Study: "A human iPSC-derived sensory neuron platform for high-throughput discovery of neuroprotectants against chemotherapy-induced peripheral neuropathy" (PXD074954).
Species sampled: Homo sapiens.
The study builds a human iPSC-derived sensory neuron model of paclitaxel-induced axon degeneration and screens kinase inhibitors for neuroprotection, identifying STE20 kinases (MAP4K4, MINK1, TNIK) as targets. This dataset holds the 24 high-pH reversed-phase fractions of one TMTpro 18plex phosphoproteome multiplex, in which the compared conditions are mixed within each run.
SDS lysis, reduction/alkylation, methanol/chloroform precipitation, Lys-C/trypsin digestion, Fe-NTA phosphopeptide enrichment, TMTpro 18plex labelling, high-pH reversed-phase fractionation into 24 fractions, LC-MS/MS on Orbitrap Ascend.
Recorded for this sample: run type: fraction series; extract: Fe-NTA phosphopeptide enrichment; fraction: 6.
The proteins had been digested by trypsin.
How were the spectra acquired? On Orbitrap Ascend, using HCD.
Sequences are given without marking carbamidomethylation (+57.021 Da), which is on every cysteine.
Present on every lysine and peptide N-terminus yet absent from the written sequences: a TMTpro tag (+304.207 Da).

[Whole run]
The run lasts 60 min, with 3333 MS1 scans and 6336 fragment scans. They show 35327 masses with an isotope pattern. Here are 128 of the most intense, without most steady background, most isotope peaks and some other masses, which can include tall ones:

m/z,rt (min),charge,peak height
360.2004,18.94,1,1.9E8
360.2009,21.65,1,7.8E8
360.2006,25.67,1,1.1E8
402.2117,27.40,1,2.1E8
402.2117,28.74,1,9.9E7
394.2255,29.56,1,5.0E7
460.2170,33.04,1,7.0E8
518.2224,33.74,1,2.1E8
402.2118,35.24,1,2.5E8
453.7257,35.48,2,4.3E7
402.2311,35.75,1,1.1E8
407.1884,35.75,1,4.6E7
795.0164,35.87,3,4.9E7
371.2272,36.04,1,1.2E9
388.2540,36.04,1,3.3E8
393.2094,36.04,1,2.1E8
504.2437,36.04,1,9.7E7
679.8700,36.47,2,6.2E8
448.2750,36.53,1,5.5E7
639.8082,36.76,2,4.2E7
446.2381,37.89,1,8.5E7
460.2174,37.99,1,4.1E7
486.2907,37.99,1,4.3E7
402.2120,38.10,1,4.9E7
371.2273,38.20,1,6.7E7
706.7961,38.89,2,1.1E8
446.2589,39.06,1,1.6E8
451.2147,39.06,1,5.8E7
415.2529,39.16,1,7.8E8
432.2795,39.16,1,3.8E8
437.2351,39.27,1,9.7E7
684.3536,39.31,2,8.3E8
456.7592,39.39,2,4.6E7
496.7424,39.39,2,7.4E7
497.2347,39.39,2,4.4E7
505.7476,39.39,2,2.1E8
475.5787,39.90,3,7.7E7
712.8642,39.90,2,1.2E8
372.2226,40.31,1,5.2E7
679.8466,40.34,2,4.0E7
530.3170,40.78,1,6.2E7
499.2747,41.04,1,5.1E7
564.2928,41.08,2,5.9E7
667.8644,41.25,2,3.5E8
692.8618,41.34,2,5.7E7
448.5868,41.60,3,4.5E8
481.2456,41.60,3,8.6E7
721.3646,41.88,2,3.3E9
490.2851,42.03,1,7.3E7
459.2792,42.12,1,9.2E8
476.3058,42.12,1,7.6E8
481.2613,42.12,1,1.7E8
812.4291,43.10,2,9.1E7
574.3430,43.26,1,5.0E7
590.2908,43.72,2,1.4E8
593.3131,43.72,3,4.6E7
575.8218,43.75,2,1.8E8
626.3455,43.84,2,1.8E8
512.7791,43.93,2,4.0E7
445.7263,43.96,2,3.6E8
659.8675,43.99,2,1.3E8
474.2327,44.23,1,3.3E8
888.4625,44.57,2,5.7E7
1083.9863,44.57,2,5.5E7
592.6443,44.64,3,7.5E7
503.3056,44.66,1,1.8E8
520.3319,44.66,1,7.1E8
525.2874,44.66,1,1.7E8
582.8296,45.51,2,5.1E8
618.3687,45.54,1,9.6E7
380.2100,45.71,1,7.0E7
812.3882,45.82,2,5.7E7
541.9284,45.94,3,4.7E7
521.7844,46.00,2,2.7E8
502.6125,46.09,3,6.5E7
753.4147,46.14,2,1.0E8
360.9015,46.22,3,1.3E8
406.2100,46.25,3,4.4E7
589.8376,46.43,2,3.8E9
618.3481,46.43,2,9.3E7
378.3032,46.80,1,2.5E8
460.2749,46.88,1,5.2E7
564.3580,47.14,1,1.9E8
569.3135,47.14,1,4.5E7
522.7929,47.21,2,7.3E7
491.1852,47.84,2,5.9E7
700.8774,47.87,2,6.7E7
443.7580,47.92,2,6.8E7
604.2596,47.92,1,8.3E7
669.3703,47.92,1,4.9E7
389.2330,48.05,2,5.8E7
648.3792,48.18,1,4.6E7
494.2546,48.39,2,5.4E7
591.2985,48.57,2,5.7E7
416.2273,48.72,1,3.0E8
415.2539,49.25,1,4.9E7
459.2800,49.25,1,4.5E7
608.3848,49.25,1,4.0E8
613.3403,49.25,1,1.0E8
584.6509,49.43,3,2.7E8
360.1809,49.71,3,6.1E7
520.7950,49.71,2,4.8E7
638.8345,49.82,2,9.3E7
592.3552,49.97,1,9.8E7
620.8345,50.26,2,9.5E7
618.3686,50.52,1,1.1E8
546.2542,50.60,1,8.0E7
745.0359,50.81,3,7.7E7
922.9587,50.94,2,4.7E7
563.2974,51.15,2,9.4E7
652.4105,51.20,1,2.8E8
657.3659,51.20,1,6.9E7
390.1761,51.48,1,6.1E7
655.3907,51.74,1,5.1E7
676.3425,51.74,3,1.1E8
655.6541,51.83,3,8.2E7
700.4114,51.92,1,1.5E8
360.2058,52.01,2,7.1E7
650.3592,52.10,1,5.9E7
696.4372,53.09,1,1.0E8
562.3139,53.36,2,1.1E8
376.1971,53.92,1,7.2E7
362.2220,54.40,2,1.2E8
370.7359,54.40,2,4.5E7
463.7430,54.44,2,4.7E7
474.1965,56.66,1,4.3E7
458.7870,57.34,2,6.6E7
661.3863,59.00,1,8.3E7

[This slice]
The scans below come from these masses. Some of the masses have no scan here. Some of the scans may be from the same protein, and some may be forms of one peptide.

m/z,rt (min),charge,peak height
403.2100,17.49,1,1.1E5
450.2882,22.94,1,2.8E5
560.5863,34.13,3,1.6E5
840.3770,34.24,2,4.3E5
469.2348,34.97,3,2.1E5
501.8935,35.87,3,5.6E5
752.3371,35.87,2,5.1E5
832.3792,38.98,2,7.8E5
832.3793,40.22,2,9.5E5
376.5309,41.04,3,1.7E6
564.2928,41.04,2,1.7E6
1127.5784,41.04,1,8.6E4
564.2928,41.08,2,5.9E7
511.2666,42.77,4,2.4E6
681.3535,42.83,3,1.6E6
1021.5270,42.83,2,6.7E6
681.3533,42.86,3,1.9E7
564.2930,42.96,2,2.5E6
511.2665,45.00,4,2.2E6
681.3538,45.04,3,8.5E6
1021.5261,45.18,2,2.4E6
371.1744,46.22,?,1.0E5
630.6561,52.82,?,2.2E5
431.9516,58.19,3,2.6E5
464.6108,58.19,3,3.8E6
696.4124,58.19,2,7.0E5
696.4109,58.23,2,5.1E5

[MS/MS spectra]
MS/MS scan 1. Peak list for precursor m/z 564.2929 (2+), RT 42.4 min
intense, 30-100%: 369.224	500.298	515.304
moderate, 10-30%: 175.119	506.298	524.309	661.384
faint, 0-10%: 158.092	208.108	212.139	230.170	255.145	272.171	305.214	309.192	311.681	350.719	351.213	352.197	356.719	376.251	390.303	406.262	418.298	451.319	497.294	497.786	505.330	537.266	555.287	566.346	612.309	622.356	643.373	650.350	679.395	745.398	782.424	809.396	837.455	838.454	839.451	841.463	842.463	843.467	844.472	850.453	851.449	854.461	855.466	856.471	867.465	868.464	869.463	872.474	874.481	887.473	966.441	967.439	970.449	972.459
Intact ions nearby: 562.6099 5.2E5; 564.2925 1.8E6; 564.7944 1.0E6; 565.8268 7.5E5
Plausible peptides:
#1 LSSS(ph)PPR, probability 0.90
#2 LSS(ph)SPPR, probability 0.05
Explained peaks (first sequence):
158.092  y1-NH3
175.119  y1
255.145  y2-NH3
272.171  y2
305.214  cleaved tag
351.213  y3-H2O
352.197  y3-NH3
369.224  y3
390.303  a1
418.298  b1
505.330  b2
515.304  precursor-H3PO4 2+
555.287  precursor-H2O 2+
612.309  y6-H3PO4
661.384  b4-H3PO4

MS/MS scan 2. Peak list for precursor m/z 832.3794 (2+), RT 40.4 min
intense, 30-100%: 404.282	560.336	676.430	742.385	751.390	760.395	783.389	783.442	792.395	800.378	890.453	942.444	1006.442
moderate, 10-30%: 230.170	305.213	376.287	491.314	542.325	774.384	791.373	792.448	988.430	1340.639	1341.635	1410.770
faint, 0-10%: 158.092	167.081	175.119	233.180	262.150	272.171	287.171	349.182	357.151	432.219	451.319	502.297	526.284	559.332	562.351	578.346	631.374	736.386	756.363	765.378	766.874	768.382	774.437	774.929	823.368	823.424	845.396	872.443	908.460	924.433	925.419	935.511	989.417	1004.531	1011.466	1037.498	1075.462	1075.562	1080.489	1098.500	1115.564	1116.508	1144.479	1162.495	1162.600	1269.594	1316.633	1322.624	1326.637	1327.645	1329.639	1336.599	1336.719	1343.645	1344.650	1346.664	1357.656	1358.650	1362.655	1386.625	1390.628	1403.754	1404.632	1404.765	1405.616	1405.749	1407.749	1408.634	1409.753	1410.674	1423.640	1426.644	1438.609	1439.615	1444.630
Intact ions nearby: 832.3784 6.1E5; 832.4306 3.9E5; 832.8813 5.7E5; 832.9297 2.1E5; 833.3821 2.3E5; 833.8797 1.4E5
Plausible peptides:
#1 VSS(ph)PPNAM(ox)MSSR, probability 0.55
#2 VSS(ph)PPNAMM(ox)SSR, probability 0.40
Explained peaks (first sequence):
158.092  y1-NH3
175.119  y1
262.150  y2
305.213  cleaved tag
349.182  y3
376.287  a1
404.282  b1
491.314  b2
560.336  b3-H3PO4
783.389  precursor-H3PO4 2+
800.378  precursor-CH4SO 2+
823.368  precursor-H2O 2+
845.396  y8-CH4SO
942.444  y9-CH4SO
988.430  y9-H2O
989.417  y9-NH3
1006.442  y9
1037.498  b7
1075.462  y10-H3PO4
1162.495  y11-H3PO4

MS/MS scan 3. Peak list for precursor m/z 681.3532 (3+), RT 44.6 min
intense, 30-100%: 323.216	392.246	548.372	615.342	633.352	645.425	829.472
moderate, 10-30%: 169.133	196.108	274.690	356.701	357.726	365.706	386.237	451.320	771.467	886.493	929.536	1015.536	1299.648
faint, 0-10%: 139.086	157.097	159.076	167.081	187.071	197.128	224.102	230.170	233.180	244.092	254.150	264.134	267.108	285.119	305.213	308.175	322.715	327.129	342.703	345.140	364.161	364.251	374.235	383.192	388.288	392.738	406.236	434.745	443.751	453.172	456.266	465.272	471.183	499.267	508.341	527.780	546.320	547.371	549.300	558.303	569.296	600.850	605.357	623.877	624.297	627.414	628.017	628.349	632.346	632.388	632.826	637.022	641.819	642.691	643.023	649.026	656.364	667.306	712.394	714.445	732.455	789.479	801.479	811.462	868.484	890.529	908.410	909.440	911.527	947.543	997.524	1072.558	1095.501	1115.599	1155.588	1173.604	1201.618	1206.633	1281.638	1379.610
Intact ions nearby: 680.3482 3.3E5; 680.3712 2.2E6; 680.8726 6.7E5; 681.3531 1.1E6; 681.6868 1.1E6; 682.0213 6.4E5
Plausible peptides:
#1 SPGSPVGEGTGS(ph)PPK, probability 0.95
Explained peaks:
157.097  int. VG
159.076  int. GT
169.133  int. PV-CO
187.071  int. GE
197.128  int. PV
244.092  int. GEG
254.150  int. PVG
274.690  y2 2+
305.213  cleaved tag
323.216  y3 2+
345.140  int. GEGT
357.726  y4-H3PO4 2+
364.251  a1
383.192  int. PVGE
386.237  y5-H3PO4 2+
392.246  b1
451.320  y1
465.272  y7-H3PO4 2+
546.320  b3
548.372  y2
558.303  y9-H3PO4 2+
605.357  a4
615.342  b4-H2O
627.414  y3-H2O
633.352  b4
645.425  y3
656.364  y11-H3PO4 2+
712.394  b5-H2O
714.445  y4-H3PO4
771.467  y5-H3PO4
801.479  a6
811.462  b6-H2O
829.472  b6
868.484  b7-H2O
886.493  b7
929.536  y7-H3PO4
997.524  b8-H2O
1015.536  b8
1072.558  b9
1115.599  y9-H3PO4
1155.588  b10-H2O
1173.604  b10
1299.648  b12-H3PO4
1379.610  b12-H2O

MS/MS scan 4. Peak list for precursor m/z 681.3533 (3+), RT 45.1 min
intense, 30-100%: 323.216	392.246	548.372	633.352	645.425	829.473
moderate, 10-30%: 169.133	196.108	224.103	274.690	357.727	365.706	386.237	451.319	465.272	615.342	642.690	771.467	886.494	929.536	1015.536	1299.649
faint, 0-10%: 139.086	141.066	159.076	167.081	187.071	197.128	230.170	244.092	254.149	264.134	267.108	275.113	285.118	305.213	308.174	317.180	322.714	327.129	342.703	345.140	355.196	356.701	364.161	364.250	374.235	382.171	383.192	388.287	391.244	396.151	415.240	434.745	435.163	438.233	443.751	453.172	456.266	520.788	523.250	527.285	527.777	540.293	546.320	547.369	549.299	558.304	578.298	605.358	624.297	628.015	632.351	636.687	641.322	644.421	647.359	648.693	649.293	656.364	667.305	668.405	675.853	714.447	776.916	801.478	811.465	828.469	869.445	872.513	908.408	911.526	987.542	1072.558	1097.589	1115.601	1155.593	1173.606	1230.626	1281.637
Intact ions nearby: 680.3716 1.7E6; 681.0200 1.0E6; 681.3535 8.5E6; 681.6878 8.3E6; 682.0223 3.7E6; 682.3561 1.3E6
The same precursor as scan 3. Shared peaks include scan 3's b8, b9, b10, y1, y2, y2 2+, y3 and y3 2+.
Plausible peptides:
#1 SPGSPVGEGTGS(ph)PPK, probability 0.99
Explained peaks:
141.066  int. GT-H2O
159.076  int. GT
169.133  int. PV-CO
187.071  int. GE
197.128  int. PV
244.092  int. GEG
254.149  int. PVG
274.690  y2 2+
305.213  cleaved tag
323.216  y3 2+
345.140  int. GEGT
357.727  y4-H3PO4 2+
364.250  a1
383.192  int. PVGE
386.237  y5-H3PO4 2+
392.246  b1
438.233  int. PGSPV
451.319  y1
465.272  y7-H3PO4 2+
546.320  b3
548.372  y2
558.304  y9-H3PO4 2+
605.358  a4
615.342  b4-H2O
633.352  b4
645.425  y3
648.693  precursor-H3PO4 3+
656.364  y11-H3PO4 2+
714.447  y4-H3PO4
771.467  y5-H3PO4
776.916  y14-H3PO4 2+
801.478  a6
811.465  b6-H2O
829.473  b6
869.445  y5
872.513  y6-H3PO4
886.494  b7
929.536  y7-H3PO4
987.542  a8
1015.536  b8
1072.558  b9
1115.601  y9-H3PO4
1155.593  b10-H2O
1173.606  b10
1230.626  b11
1299.649  b12-H3PO4

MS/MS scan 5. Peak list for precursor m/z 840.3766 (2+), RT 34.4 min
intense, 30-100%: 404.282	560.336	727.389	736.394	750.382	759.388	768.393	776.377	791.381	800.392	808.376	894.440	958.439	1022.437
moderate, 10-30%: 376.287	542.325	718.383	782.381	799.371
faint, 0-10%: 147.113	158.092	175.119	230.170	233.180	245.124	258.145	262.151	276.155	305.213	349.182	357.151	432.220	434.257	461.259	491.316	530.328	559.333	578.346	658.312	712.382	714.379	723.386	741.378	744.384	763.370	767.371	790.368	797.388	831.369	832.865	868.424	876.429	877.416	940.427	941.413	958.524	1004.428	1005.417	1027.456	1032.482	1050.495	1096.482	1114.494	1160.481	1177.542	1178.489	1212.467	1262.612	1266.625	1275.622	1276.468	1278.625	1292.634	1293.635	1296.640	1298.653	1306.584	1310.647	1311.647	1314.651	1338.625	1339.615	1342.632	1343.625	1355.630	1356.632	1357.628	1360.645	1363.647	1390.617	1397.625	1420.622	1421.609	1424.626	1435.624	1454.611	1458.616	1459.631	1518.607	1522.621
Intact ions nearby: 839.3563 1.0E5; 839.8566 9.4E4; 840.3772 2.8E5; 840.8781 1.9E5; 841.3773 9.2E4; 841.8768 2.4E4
Plausible peptides:
#1 VSS(ph)PPNAM(ox)M(ox)SSR, probability 0.99
Explained peaks:
158.092  y1-NH3
175.119  y1
245.124  y2-NH3
262.151  y2
305.213  cleaved tag
349.182  y3
376.287  a1
404.282  b1
432.220  y4-CH4SO
491.316  b2
560.336  b3-H3PO4
658.312  b3
791.381  precursor-H3PO4 2+
808.376  precursor-CH4SO 2+
831.369  precursor-H2O 2+
958.439  y9-CH4SO
1004.428  y9-H2O
1005.417  y9-NH3
1022.437  y9
1178.489  y11-H3PO4
1212.467  y11-CH4SO
1276.468  y11

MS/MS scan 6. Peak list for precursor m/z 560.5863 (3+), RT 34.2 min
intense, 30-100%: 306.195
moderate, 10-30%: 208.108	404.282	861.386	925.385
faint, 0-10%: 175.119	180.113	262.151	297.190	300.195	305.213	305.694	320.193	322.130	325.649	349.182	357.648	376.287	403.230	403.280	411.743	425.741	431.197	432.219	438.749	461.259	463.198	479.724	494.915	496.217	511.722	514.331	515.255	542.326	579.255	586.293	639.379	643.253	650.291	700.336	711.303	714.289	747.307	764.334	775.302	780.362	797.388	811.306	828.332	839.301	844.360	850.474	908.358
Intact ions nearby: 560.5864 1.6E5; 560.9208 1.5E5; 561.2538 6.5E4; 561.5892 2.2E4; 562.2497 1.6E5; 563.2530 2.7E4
Same neutral mass as scan 5, at another charge and at about the same time. Shared peaks include scan 5's b1, y1, y2 and y3.
Plausible peptides:
#1 VSS(ph)PPNAM(ox)M(ox)SSR, probability 0.80
#2 VS(ph)SPPNAM(ox)M(ox)SSR, probability 0.20
Explained peaks (first sequence):
175.119  y1
262.151  y2
305.213  cleaved tag
322.130  y5 2+
325.649  y6-CH4SO 2+
349.182  y3
357.648  y6 2+
376.287  a1
404.282  b1
431.197  y8-CH4SO 2+
432.219  y4-CH4SO
463.198  y8 2+
479.724  y9-CH4SO 2+
496.217  y4
511.722  y9 2+
579.255  y5-CH4SO
643.253  y5
650.291  y6-CH4SO
714.289  y6
764.334  y7-CH4SO
811.306  y7-NH3
828.332  y7
861.386  y8-CH4SO
908.358  y8-NH3
925.385  y8

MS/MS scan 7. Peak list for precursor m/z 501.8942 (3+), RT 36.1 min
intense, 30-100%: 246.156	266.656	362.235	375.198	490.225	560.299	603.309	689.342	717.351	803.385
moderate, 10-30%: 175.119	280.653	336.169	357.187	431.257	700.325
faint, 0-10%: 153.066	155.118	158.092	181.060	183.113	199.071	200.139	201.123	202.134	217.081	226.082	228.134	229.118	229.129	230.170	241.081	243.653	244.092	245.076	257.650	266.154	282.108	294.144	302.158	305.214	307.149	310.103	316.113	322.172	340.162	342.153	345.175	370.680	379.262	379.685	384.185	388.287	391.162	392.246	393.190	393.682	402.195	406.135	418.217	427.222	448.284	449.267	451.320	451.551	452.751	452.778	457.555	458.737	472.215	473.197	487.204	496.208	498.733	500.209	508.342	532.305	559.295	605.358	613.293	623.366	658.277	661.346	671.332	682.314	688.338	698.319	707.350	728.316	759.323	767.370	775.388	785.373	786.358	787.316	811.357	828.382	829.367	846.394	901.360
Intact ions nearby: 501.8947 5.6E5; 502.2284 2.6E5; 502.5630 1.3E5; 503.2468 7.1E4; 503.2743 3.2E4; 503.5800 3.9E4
Plausible peptides:
#1 GS(ph)EENLDEAR, probability 0.99
Explained peaks:
158.092  y1-NH3
175.119  y1
200.139  int. NL-CO
201.123  int. LD-CO
217.081  int. DE-CO
226.082  int. EN-H2O
228.134  int. NL
229.118  int. LD
229.129  y2-NH3
244.092  int. EN
245.076  int. DE
246.156  y2
302.158  y5 2+
305.214  cleaved tag
316.113  int. DEA
357.187  y3-H2O
362.235  b1
375.198  y3
431.257  b2-H3PO4
472.215  y4-H2O
473.197  y4-NH3
490.225  y4
560.299  b3-H3PO4
603.309  y5
658.277  b3
689.342  b4-H3PO4
700.325  y6-NH3
717.351  y6
759.323  a4
787.316  b4
803.385  b5-H3PO4
828.382  y7-H2O
829.367  y7-NH3
846.394  y7
901.360  b5

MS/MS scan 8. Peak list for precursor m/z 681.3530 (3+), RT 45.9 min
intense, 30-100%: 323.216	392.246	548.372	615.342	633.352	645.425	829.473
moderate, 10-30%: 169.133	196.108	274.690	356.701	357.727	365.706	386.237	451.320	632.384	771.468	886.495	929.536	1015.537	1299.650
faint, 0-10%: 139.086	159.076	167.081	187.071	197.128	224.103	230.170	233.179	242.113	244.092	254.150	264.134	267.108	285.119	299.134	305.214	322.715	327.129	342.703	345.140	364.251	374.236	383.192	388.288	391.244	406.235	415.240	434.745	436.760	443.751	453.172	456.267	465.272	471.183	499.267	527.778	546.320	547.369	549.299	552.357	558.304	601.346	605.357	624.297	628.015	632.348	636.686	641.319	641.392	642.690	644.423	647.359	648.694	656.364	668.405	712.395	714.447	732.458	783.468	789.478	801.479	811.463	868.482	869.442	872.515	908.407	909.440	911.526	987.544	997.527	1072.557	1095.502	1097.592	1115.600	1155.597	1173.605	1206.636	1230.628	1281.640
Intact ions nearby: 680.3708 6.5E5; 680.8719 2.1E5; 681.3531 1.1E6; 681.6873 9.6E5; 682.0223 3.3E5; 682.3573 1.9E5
The same precursor as scan 3. Recurring here: scan 3's b8, b9, b10, y1, y2, y2 2+, y3 and y3 2+.
Plausible peptides:
#1 SPGSPVGEGTGS(ph)PPK, probability 0.99
Explained peaks:
159.076  int. GT
169.133  int. PV-CO
187.071  int. GE
197.128  int. PV
224.103  int. PGS-H2O
242.113  int. PGS
244.092  int. GEG
254.150  int. PVG
274.690  y2 2+
305.214  cleaved tag
323.216  y3 2+
345.140  int. GEGT
357.727  y4-H3PO4 2+
364.251  a1
383.192  int. PVGE
386.237  y5-H3PO4 2+
392.246  b1
436.760  y6-H3PO4 2+
451.320  y1
465.272  y7-H3PO4 2+
546.320  b3
548.372  y2
558.304  y9-H3PO4 2+
605.357  a4
615.342  b4-H2O
633.352  b4
645.425  y3
648.694  precursor-H3PO4 3+
656.364  y11-H3PO4 2+
712.395  b5-H2O
714.447  y4-H3PO4
771.468  y5-H3PO4
801.479  a6
811.463  b6-H2O
829.473  b6
868.482  b7-H2O
869.442  y5
872.515  y6-H3PO4
886.495  b7
929.536  y7-H3PO4
987.544  a8
997.527  b8-H2O
1015.537  b8
1072.557  b9
1115.600  y9-H3PO4
1155.597  b10-H2O
1173.605  b10
1230.628  b11
1299.650  b12-H3PO4

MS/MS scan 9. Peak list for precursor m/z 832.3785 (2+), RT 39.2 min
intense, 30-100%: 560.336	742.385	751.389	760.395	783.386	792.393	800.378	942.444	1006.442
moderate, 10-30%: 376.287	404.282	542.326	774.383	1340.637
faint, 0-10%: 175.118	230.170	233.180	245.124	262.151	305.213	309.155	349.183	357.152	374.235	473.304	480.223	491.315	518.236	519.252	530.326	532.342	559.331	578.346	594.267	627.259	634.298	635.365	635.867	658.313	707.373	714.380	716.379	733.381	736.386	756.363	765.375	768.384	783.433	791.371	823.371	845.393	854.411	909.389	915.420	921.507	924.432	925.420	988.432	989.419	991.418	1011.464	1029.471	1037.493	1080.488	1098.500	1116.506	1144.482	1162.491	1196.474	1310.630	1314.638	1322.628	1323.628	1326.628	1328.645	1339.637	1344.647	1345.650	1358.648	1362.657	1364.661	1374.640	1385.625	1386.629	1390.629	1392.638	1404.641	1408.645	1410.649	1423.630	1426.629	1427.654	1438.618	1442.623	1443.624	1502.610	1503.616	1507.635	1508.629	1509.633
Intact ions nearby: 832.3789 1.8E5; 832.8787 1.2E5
Against scan 5, this peptide measures about 16.00 Da lighter. Recurring here: that scan's b1, b2, b3, y1, y2 and y3. Shifted by that mass: that scan's y9 to 1006.442.
Plausible peptides:
#1 VSS(ph)PPNAM(ox)MSSR, probability 0.95
Explained peaks:
175.118  y1
245.124  y2-NH3
262.151  y2
305.213  cleaved tag
309.155  int. PPN
349.183  y3
376.287  a1
404.282  b1
473.304  b2-H2O
480.223  y4
491.315  b2
560.336  b3-H3PO4
627.259  y5
634.298  y6-CH4SO
658.313  b3
783.386  precursor-H3PO4 2+
800.378  precursor-CH4SO 2+
823.371  precursor-H2O 2+
845.393  y8-CH4SO
909.389  y8
942.444  y9-CH4SO
988.432  y9-H2O
989.419  y9-NH3
1006.442  y9
1037.493  b7
1162.491  y11-H3PO4
1196.474  y11-CH4SO

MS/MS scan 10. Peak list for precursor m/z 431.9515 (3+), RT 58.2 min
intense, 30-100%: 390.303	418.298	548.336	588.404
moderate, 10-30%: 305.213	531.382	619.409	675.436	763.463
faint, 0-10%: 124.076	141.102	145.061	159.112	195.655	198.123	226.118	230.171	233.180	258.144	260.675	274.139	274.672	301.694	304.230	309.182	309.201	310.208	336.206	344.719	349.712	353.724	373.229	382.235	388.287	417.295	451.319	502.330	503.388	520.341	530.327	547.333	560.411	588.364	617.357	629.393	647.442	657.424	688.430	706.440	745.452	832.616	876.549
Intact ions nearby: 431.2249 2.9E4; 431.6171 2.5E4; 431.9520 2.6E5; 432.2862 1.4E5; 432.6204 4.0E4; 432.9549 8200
Plausible peptides:
#1 IIGSVS(-h2o)K, probability 0.90
Explained peaks:
145.061  int. GS
258.144  int. IGS
260.675  y2 2+
301.694  y3-NH3 2+
305.213  cleaved tag
310.208  y3 2+
344.719  y4-H2O 2+
353.724  y4 2+
373.229  y5-H2O 2+
382.235  y5 2+
390.303  a1
418.298  b1
451.319  y1
502.330  y2-H2O
503.388  a2
520.341  y2
531.382  b2
560.411  a3
588.404  b3
619.409  y3
647.442  a4
657.424  b4-H2O
675.436  b4
688.430  y4-H2O
706.440  y4
745.452  y5-H2O
763.463  y5
876.549  y6

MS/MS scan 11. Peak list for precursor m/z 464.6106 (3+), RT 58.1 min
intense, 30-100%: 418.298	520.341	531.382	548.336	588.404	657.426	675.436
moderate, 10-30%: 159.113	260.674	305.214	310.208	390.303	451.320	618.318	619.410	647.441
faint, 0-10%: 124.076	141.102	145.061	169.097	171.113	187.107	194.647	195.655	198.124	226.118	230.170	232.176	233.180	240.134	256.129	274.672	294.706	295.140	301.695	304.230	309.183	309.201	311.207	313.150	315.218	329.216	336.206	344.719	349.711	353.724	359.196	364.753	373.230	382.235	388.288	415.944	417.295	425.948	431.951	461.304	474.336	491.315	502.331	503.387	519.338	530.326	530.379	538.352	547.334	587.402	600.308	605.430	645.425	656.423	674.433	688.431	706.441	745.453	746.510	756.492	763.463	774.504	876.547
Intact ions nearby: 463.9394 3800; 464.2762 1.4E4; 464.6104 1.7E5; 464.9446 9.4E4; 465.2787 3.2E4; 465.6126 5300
Relative to scan 10, the neutral mass is about 97.98 Da heavier. Recurring here: scan 10's b1, b2, b3, b4 and y1. Moved by the same mass, divided by the ion's charge: scan 10's y2 to 618.318, y3 2+ to 359.196.
Plausible peptides:
#1 IIGSVS(ph)K, probability 0.99
Explained peaks:
145.061  int. GS
159.113  int. SV-CO
169.097  int. SV-H2O
171.113  int. IG
187.107  int. SV
260.674  y2-H3PO4 2+
305.214  cleaved tag
310.208  y3-H3PO4 2+
353.724  y4-H3PO4 2+
359.196  y3 2+
382.235  y5-H3PO4 2+
390.303  a1
418.298  b1
431.951  precursor-H3PO4 3+
451.320  y1
503.387  a2
520.341  y2-H3PO4
531.382  b2
588.404  b3
600.308  y2-H2O
618.318  y2
619.410  y3-H3PO4
647.441  a4
657.426  b4-H2O
675.436  b4
706.441  y4-H3PO4
746.510  a5
756.492  b5-H2O
763.463  y5-H3PO4
774.504  b5
876.547  y6-H3PO4

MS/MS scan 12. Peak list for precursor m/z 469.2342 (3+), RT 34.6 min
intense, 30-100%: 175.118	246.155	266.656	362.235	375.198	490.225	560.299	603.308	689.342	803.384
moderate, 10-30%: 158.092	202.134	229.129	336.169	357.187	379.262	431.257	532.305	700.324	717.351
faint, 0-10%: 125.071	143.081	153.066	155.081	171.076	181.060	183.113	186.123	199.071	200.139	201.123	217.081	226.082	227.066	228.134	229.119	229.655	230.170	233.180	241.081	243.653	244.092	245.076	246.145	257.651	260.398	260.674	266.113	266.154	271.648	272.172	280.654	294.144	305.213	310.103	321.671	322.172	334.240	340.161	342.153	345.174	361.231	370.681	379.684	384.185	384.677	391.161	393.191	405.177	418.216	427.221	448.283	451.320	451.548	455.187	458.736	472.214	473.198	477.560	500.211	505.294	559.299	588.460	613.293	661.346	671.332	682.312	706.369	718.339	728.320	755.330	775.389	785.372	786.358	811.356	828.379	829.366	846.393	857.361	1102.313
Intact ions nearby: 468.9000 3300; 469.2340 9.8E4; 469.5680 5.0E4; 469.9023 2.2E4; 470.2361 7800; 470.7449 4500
Relative to scan 7, this peptide measures about 97.98 Da lighter. The peaks in common include scan 7's b1, y1, y2, y3, y4, y5, y6 and y7. Moved by the same mass: scan 7's b3 to 560.299, b4 to 689.342, b5 to 803.384.
Plausible peptides:
#1 GS(-h2o)EENLDEAR, probability 0.90
Explained peaks:
158.092  y1-NH3
171.076  int. S(-h2o)E-CO
175.118  y1
181.060  int. S(-h2o)E-H2O
199.071  int. S(-h2o)E
200.139  int. NL-CO
201.123  int. LD-CO
217.081  int. DE-CO
226.082  int. EN-H2O
227.066  int. DE-H2O
228.134  int. NL
229.119  int. LD
229.129  y2-NH3
244.092  int. EN
245.076  int. DE
246.155  y2
305.213  cleaved tag
334.240  a1
357.187  y3-H2O
362.235  b1
375.198  y3
431.257  b2
472.214  y4-H2O
473.198  y4-NH3
490.225  y4
532.305  a3
560.299  b3
603.308  y5
661.346  a4
671.332  b4-H2O
689.342  b4
700.324  y6-NH3
717.351  y6
775.389  a5
785.372  b5-H2O
786.358  b5-NH3
803.384  b5
828.379  y7-H2O
829.366  y7-NH3
846.393  y7

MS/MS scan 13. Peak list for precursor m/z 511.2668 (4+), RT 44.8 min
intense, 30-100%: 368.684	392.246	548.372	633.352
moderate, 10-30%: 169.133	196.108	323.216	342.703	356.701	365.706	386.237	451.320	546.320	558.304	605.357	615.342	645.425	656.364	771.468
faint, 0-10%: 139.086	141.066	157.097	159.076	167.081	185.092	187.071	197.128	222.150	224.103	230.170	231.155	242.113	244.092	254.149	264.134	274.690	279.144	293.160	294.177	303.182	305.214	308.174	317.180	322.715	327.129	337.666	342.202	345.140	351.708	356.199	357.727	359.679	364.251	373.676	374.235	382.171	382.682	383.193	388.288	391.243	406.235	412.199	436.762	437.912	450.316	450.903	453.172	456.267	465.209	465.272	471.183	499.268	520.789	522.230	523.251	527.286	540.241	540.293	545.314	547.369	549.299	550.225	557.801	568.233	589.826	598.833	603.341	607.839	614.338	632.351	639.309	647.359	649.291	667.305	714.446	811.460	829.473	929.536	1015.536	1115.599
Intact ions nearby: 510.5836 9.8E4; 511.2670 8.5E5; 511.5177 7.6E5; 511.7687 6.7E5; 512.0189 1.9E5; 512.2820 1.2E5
Same neutral mass as scan 4, in a different charge state and at about the same time. Shared peaks include that scan's b4, b6, b8, y1, y2, y2 2+, y3 and y3 2+.
Plausible peptides:
#1 SPGSPVGEGTGS(ph)PPK, probability 0.99
Explained peaks:
141.066  int. GT-H2O
157.097  int. VG
159.076  int. GT
167.081  int. SP-H2O
169.133  int. PV-CO
185.092  int. SP
187.071  int. GE
197.128  int. PV
224.103  int. PGS-H2O
242.113  int. PGS
244.092  int. GEG
254.149  int. PVG
274.690  y2 2+
305.214  cleaved tag
323.216  y3 2+
345.140  int. GEGT
357.727  y4-H3PO4 2+
364.251  a1
383.193  int. PVGE
386.237  y5-H3PO4 2+
392.246  b1
436.762  y6-H3PO4 2+
451.320  y1
465.272  y7-H3PO4 2+
546.320  b3
548.372  y2
558.304  y9-H3PO4 2+
605.357  a4
607.839  y10-H3PO4 2+
615.342  b4-H2O
633.352  b4
645.425  y3
656.364  y11-H3PO4 2+
714.446  y4-H3PO4
771.468  y5-H3PO4
811.460  b6-H2O
829.473  b6
929.536  y7-H3PO4
1015.536  b8
1115.599  y9-H3PO4

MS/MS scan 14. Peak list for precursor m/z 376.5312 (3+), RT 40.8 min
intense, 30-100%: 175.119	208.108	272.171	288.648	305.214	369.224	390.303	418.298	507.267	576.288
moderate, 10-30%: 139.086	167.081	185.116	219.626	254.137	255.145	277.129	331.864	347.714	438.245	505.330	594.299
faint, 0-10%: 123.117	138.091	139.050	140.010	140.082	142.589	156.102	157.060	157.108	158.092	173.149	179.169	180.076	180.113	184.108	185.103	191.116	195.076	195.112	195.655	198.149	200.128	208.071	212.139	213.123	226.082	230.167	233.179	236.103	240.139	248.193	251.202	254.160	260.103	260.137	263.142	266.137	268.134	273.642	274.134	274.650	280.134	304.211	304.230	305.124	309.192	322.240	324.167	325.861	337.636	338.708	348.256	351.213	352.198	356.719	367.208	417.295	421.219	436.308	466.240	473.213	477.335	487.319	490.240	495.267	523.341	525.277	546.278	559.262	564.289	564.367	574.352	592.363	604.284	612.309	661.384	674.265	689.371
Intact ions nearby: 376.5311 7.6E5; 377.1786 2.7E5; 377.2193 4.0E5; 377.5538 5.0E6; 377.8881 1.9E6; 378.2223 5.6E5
The same neutral mass as scan 1, in a different charge state, but 2 min earlier. The peaks in common include that scan's b1, b2, y1, y2 and y3.
Plausible peptides:
#1 LSSS(ph)PPR, probability 0.99
Explained peaks:
157.108  y1-H2O
158.092  y1-NH3
175.119  y1
185.116  y3 2+
195.112  int. PP
219.626  y4-H3PO4 2+
254.160  y2-H2O
255.145  y2-NH3
260.103  y4-NH3 2+
263.142  y5-H3PO4 2+
272.171  y2
305.214  cleaved tag
351.213  y3-H2O
352.198  y3-NH3
369.224  y3
390.303  a1
418.298  b1
438.245  y4-H3PO4
477.335  a2
487.319  b2-H2O
505.330  b2
525.277  y5-H3PO4
564.289  precursor 2+
564.367  a3
574.352  b3-H2O
592.363  b3
612.309  y6-H3PO4
661.384  b4-H3PO4

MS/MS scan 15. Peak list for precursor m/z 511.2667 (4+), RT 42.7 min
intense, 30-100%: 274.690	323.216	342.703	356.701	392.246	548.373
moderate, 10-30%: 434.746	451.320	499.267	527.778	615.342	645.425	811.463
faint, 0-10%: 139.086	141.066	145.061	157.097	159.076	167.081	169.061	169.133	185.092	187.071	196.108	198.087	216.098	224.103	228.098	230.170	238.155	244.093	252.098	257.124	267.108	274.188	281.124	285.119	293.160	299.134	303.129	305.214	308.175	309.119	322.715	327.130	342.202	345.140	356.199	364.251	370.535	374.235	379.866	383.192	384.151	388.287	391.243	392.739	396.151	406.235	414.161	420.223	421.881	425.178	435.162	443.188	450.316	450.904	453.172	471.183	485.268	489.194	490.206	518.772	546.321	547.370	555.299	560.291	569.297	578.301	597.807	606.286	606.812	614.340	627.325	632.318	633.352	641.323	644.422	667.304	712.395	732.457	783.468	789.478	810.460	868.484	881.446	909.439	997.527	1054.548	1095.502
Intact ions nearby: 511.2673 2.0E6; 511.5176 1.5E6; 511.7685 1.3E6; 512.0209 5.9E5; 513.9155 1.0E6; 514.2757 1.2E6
The same neutral mass as scan 3, at another charge, but 2 min earlier. A modification may sit on another residue here, which would move the fragments between the two sites. Recurring here: scan 3's b1, b3, y1, y2, y2 2+, y3 and y3 2+.
Plausible peptides:
#1 SPGS(ph)PVGEGTGSPPK, probability 0.99
Explained peaks:
141.066  int. GT-H2O
145.061  int. GS
157.097  int. VG
159.076  int. GT
167.081  int. SP-H2O
169.061  int. GE-H2O
185.092  int. SP
187.071  int. GE
198.087  int. GTG-H2O
216.098  int. GTG
244.093  int. GEG
274.690  y2 2+
303.129  int. GTGS
305.214  cleaved tag
323.216  y3 2+
345.140  int. GEGT
364.251  a1
383.192  int. PVGE
392.246  b1
451.320  y1
546.321  b3
548.373  y2
615.342  b4-H3PO4
645.425  y3
712.395  b5-H3PO4
732.457  y4
789.478  y5
811.463  b6-H3PO4
868.484  b7-H3PO4
881.446  a6
909.439  b6
997.527  b8-H3PO4
1054.548  b9-H3PO4
1095.502  b8

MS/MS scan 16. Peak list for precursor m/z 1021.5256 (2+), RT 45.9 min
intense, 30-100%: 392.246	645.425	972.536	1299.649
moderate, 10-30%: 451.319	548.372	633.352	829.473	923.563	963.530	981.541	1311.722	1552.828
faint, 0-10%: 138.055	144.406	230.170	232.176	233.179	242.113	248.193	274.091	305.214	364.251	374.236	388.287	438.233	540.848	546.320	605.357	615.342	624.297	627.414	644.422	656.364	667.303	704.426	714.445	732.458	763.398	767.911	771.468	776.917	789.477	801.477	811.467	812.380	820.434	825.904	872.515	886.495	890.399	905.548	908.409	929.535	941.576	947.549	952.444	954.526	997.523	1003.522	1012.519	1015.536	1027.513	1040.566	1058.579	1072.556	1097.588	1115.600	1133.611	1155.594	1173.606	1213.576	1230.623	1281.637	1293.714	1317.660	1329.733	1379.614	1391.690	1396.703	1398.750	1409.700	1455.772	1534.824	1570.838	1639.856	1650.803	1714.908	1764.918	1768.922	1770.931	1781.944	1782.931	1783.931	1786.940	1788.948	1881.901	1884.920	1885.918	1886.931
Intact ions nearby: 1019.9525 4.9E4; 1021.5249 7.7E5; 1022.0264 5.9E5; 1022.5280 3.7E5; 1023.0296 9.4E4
The same neutral mass as scan 8, in a different charge state and at about the same time. Shared peaks include scan 8's b7, b8, b9, b10, b11, y1, y2 and y3.
Plausible peptides:
#1 SPGSPVGEGTGS(ph)PPK, probability 0.95
Explained peaks:
242.113  int. PGS
305.214  cleaved tag
364.251  a1
392.246  b1
438.233  int. PGSPV
451.319  y1
546.320  b3
548.372  y2
605.357  a4
615.342  b4-H2O
627.414  y3-H2O
633.352  b4
645.425  y3
656.364  y11-H3PO4 2+
714.445  y4-H3PO4
771.468  y5-H3PO4
776.917  y14-H3PO4 2+
801.477  a6
811.467  b6-H2O
825.904  y14 2+
829.473  b6
872.515  y6-H3PO4
886.495  b7
929.535  y7-H3PO4
972.536  precursor-H3PO4 2+
997.523  b8-H2O
1012.519  precursor-H2O 2+
1015.536  b8
1027.513  y7
1058.579  y8-H3PO4
1072.556  b9
1115.600  y9-H3PO4
1155.594  b10-H2O
1173.606  b10
1213.576  y9
1230.623  b11
1299.649  b12-H3PO4
1311.722  y11-H3PO4
1379.614  b12-H2O
1391.690  y11-H2O
1396.703  b13-H3PO4
1398.750  y12-H3PO4
1409.700  y11
1455.772  y13-H3PO4
1552.828  y14-H3PO4
1650.803  y14

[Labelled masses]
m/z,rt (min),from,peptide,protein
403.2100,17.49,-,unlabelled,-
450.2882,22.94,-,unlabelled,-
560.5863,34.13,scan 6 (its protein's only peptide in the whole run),VSS(ph)PPNAM(ox)M(ox)SSR (site uncertain),NCOA3 (rests on one peptide)
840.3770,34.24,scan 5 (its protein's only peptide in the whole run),VSS(ph)PPNAM(ox)M(ox)SSR,NCOA3 (rests on one peptide)
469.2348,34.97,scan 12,GS(-h2o)EENLDEAR,ADD1
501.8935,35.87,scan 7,GS(ph)EENLDEAR,ADD1
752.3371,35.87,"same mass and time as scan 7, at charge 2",GS(ph)EENLDEAR,ADD1
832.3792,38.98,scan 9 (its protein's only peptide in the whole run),VSS(ph)PPNAM(ox)MSSR,NCOA3 (rests on one peptide)
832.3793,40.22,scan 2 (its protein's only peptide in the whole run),VSS(ph)PPNAM(ox)MSSR (site uncertain),NCOA3 (rests on one peptide)
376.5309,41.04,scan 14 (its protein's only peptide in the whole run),LSSS(ph)PPR,USP20 (or a close relative) (rests on one peptide)
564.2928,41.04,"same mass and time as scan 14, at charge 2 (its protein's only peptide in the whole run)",LSSS(ph)PPR,USP20 (or a close relative) (rests on one peptide)
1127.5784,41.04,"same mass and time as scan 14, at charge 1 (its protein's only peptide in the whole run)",LSSS(ph)PPR,USP20 (or a close relative) (rests on one peptide)
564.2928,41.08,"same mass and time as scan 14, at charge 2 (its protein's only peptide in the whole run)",LSSS(ph)PPR,USP20 (or a close relative) (rests on one peptide)
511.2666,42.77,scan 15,SPGS(ph)PVGEGTGSPPK,ADD1
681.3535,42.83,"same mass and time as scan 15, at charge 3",SPGS(ph)PVGEGTGSPPK,ADD1
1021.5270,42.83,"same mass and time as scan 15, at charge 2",SPGS(ph)PVGEGTGSPPK,ADD1
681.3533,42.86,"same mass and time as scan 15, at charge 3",SPGS(ph)PVGEGTGSPPK,ADD1
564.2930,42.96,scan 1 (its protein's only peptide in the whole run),LSSS(ph)PPR (site uncertain),USP20 (or a close relative) (rests on one peptide)
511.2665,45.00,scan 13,SPGSPVGEGTGS(ph)PPK,ADD1
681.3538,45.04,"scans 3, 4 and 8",SPGSPVGEGTGS(ph)PPK,ADD1
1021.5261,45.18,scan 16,SPGSPVGEGTGS(ph)PPK,ADD1
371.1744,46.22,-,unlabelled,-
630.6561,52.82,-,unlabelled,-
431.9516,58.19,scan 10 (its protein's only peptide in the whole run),IIGSVS(-h2o)K,APLP2 (rests on one peptide)
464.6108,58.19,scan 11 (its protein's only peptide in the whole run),IIGSVS(ph)K,APLP2 (rests on one peptide)
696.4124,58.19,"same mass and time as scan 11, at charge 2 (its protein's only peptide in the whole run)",IIGSVS(ph)K,APLP2 (rests on one peptide)
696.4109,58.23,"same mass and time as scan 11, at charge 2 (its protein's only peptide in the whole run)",IIGSVS(ph)K,APLP2 (rests on one peptide)

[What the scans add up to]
- Scans 3, 4, 7, 8, 12, 13, 15 and 16: 2 peptides of Alpha-adducin (ADD1, P35611). These scans cover residues 355-369 and 585-594 of its 737 residues.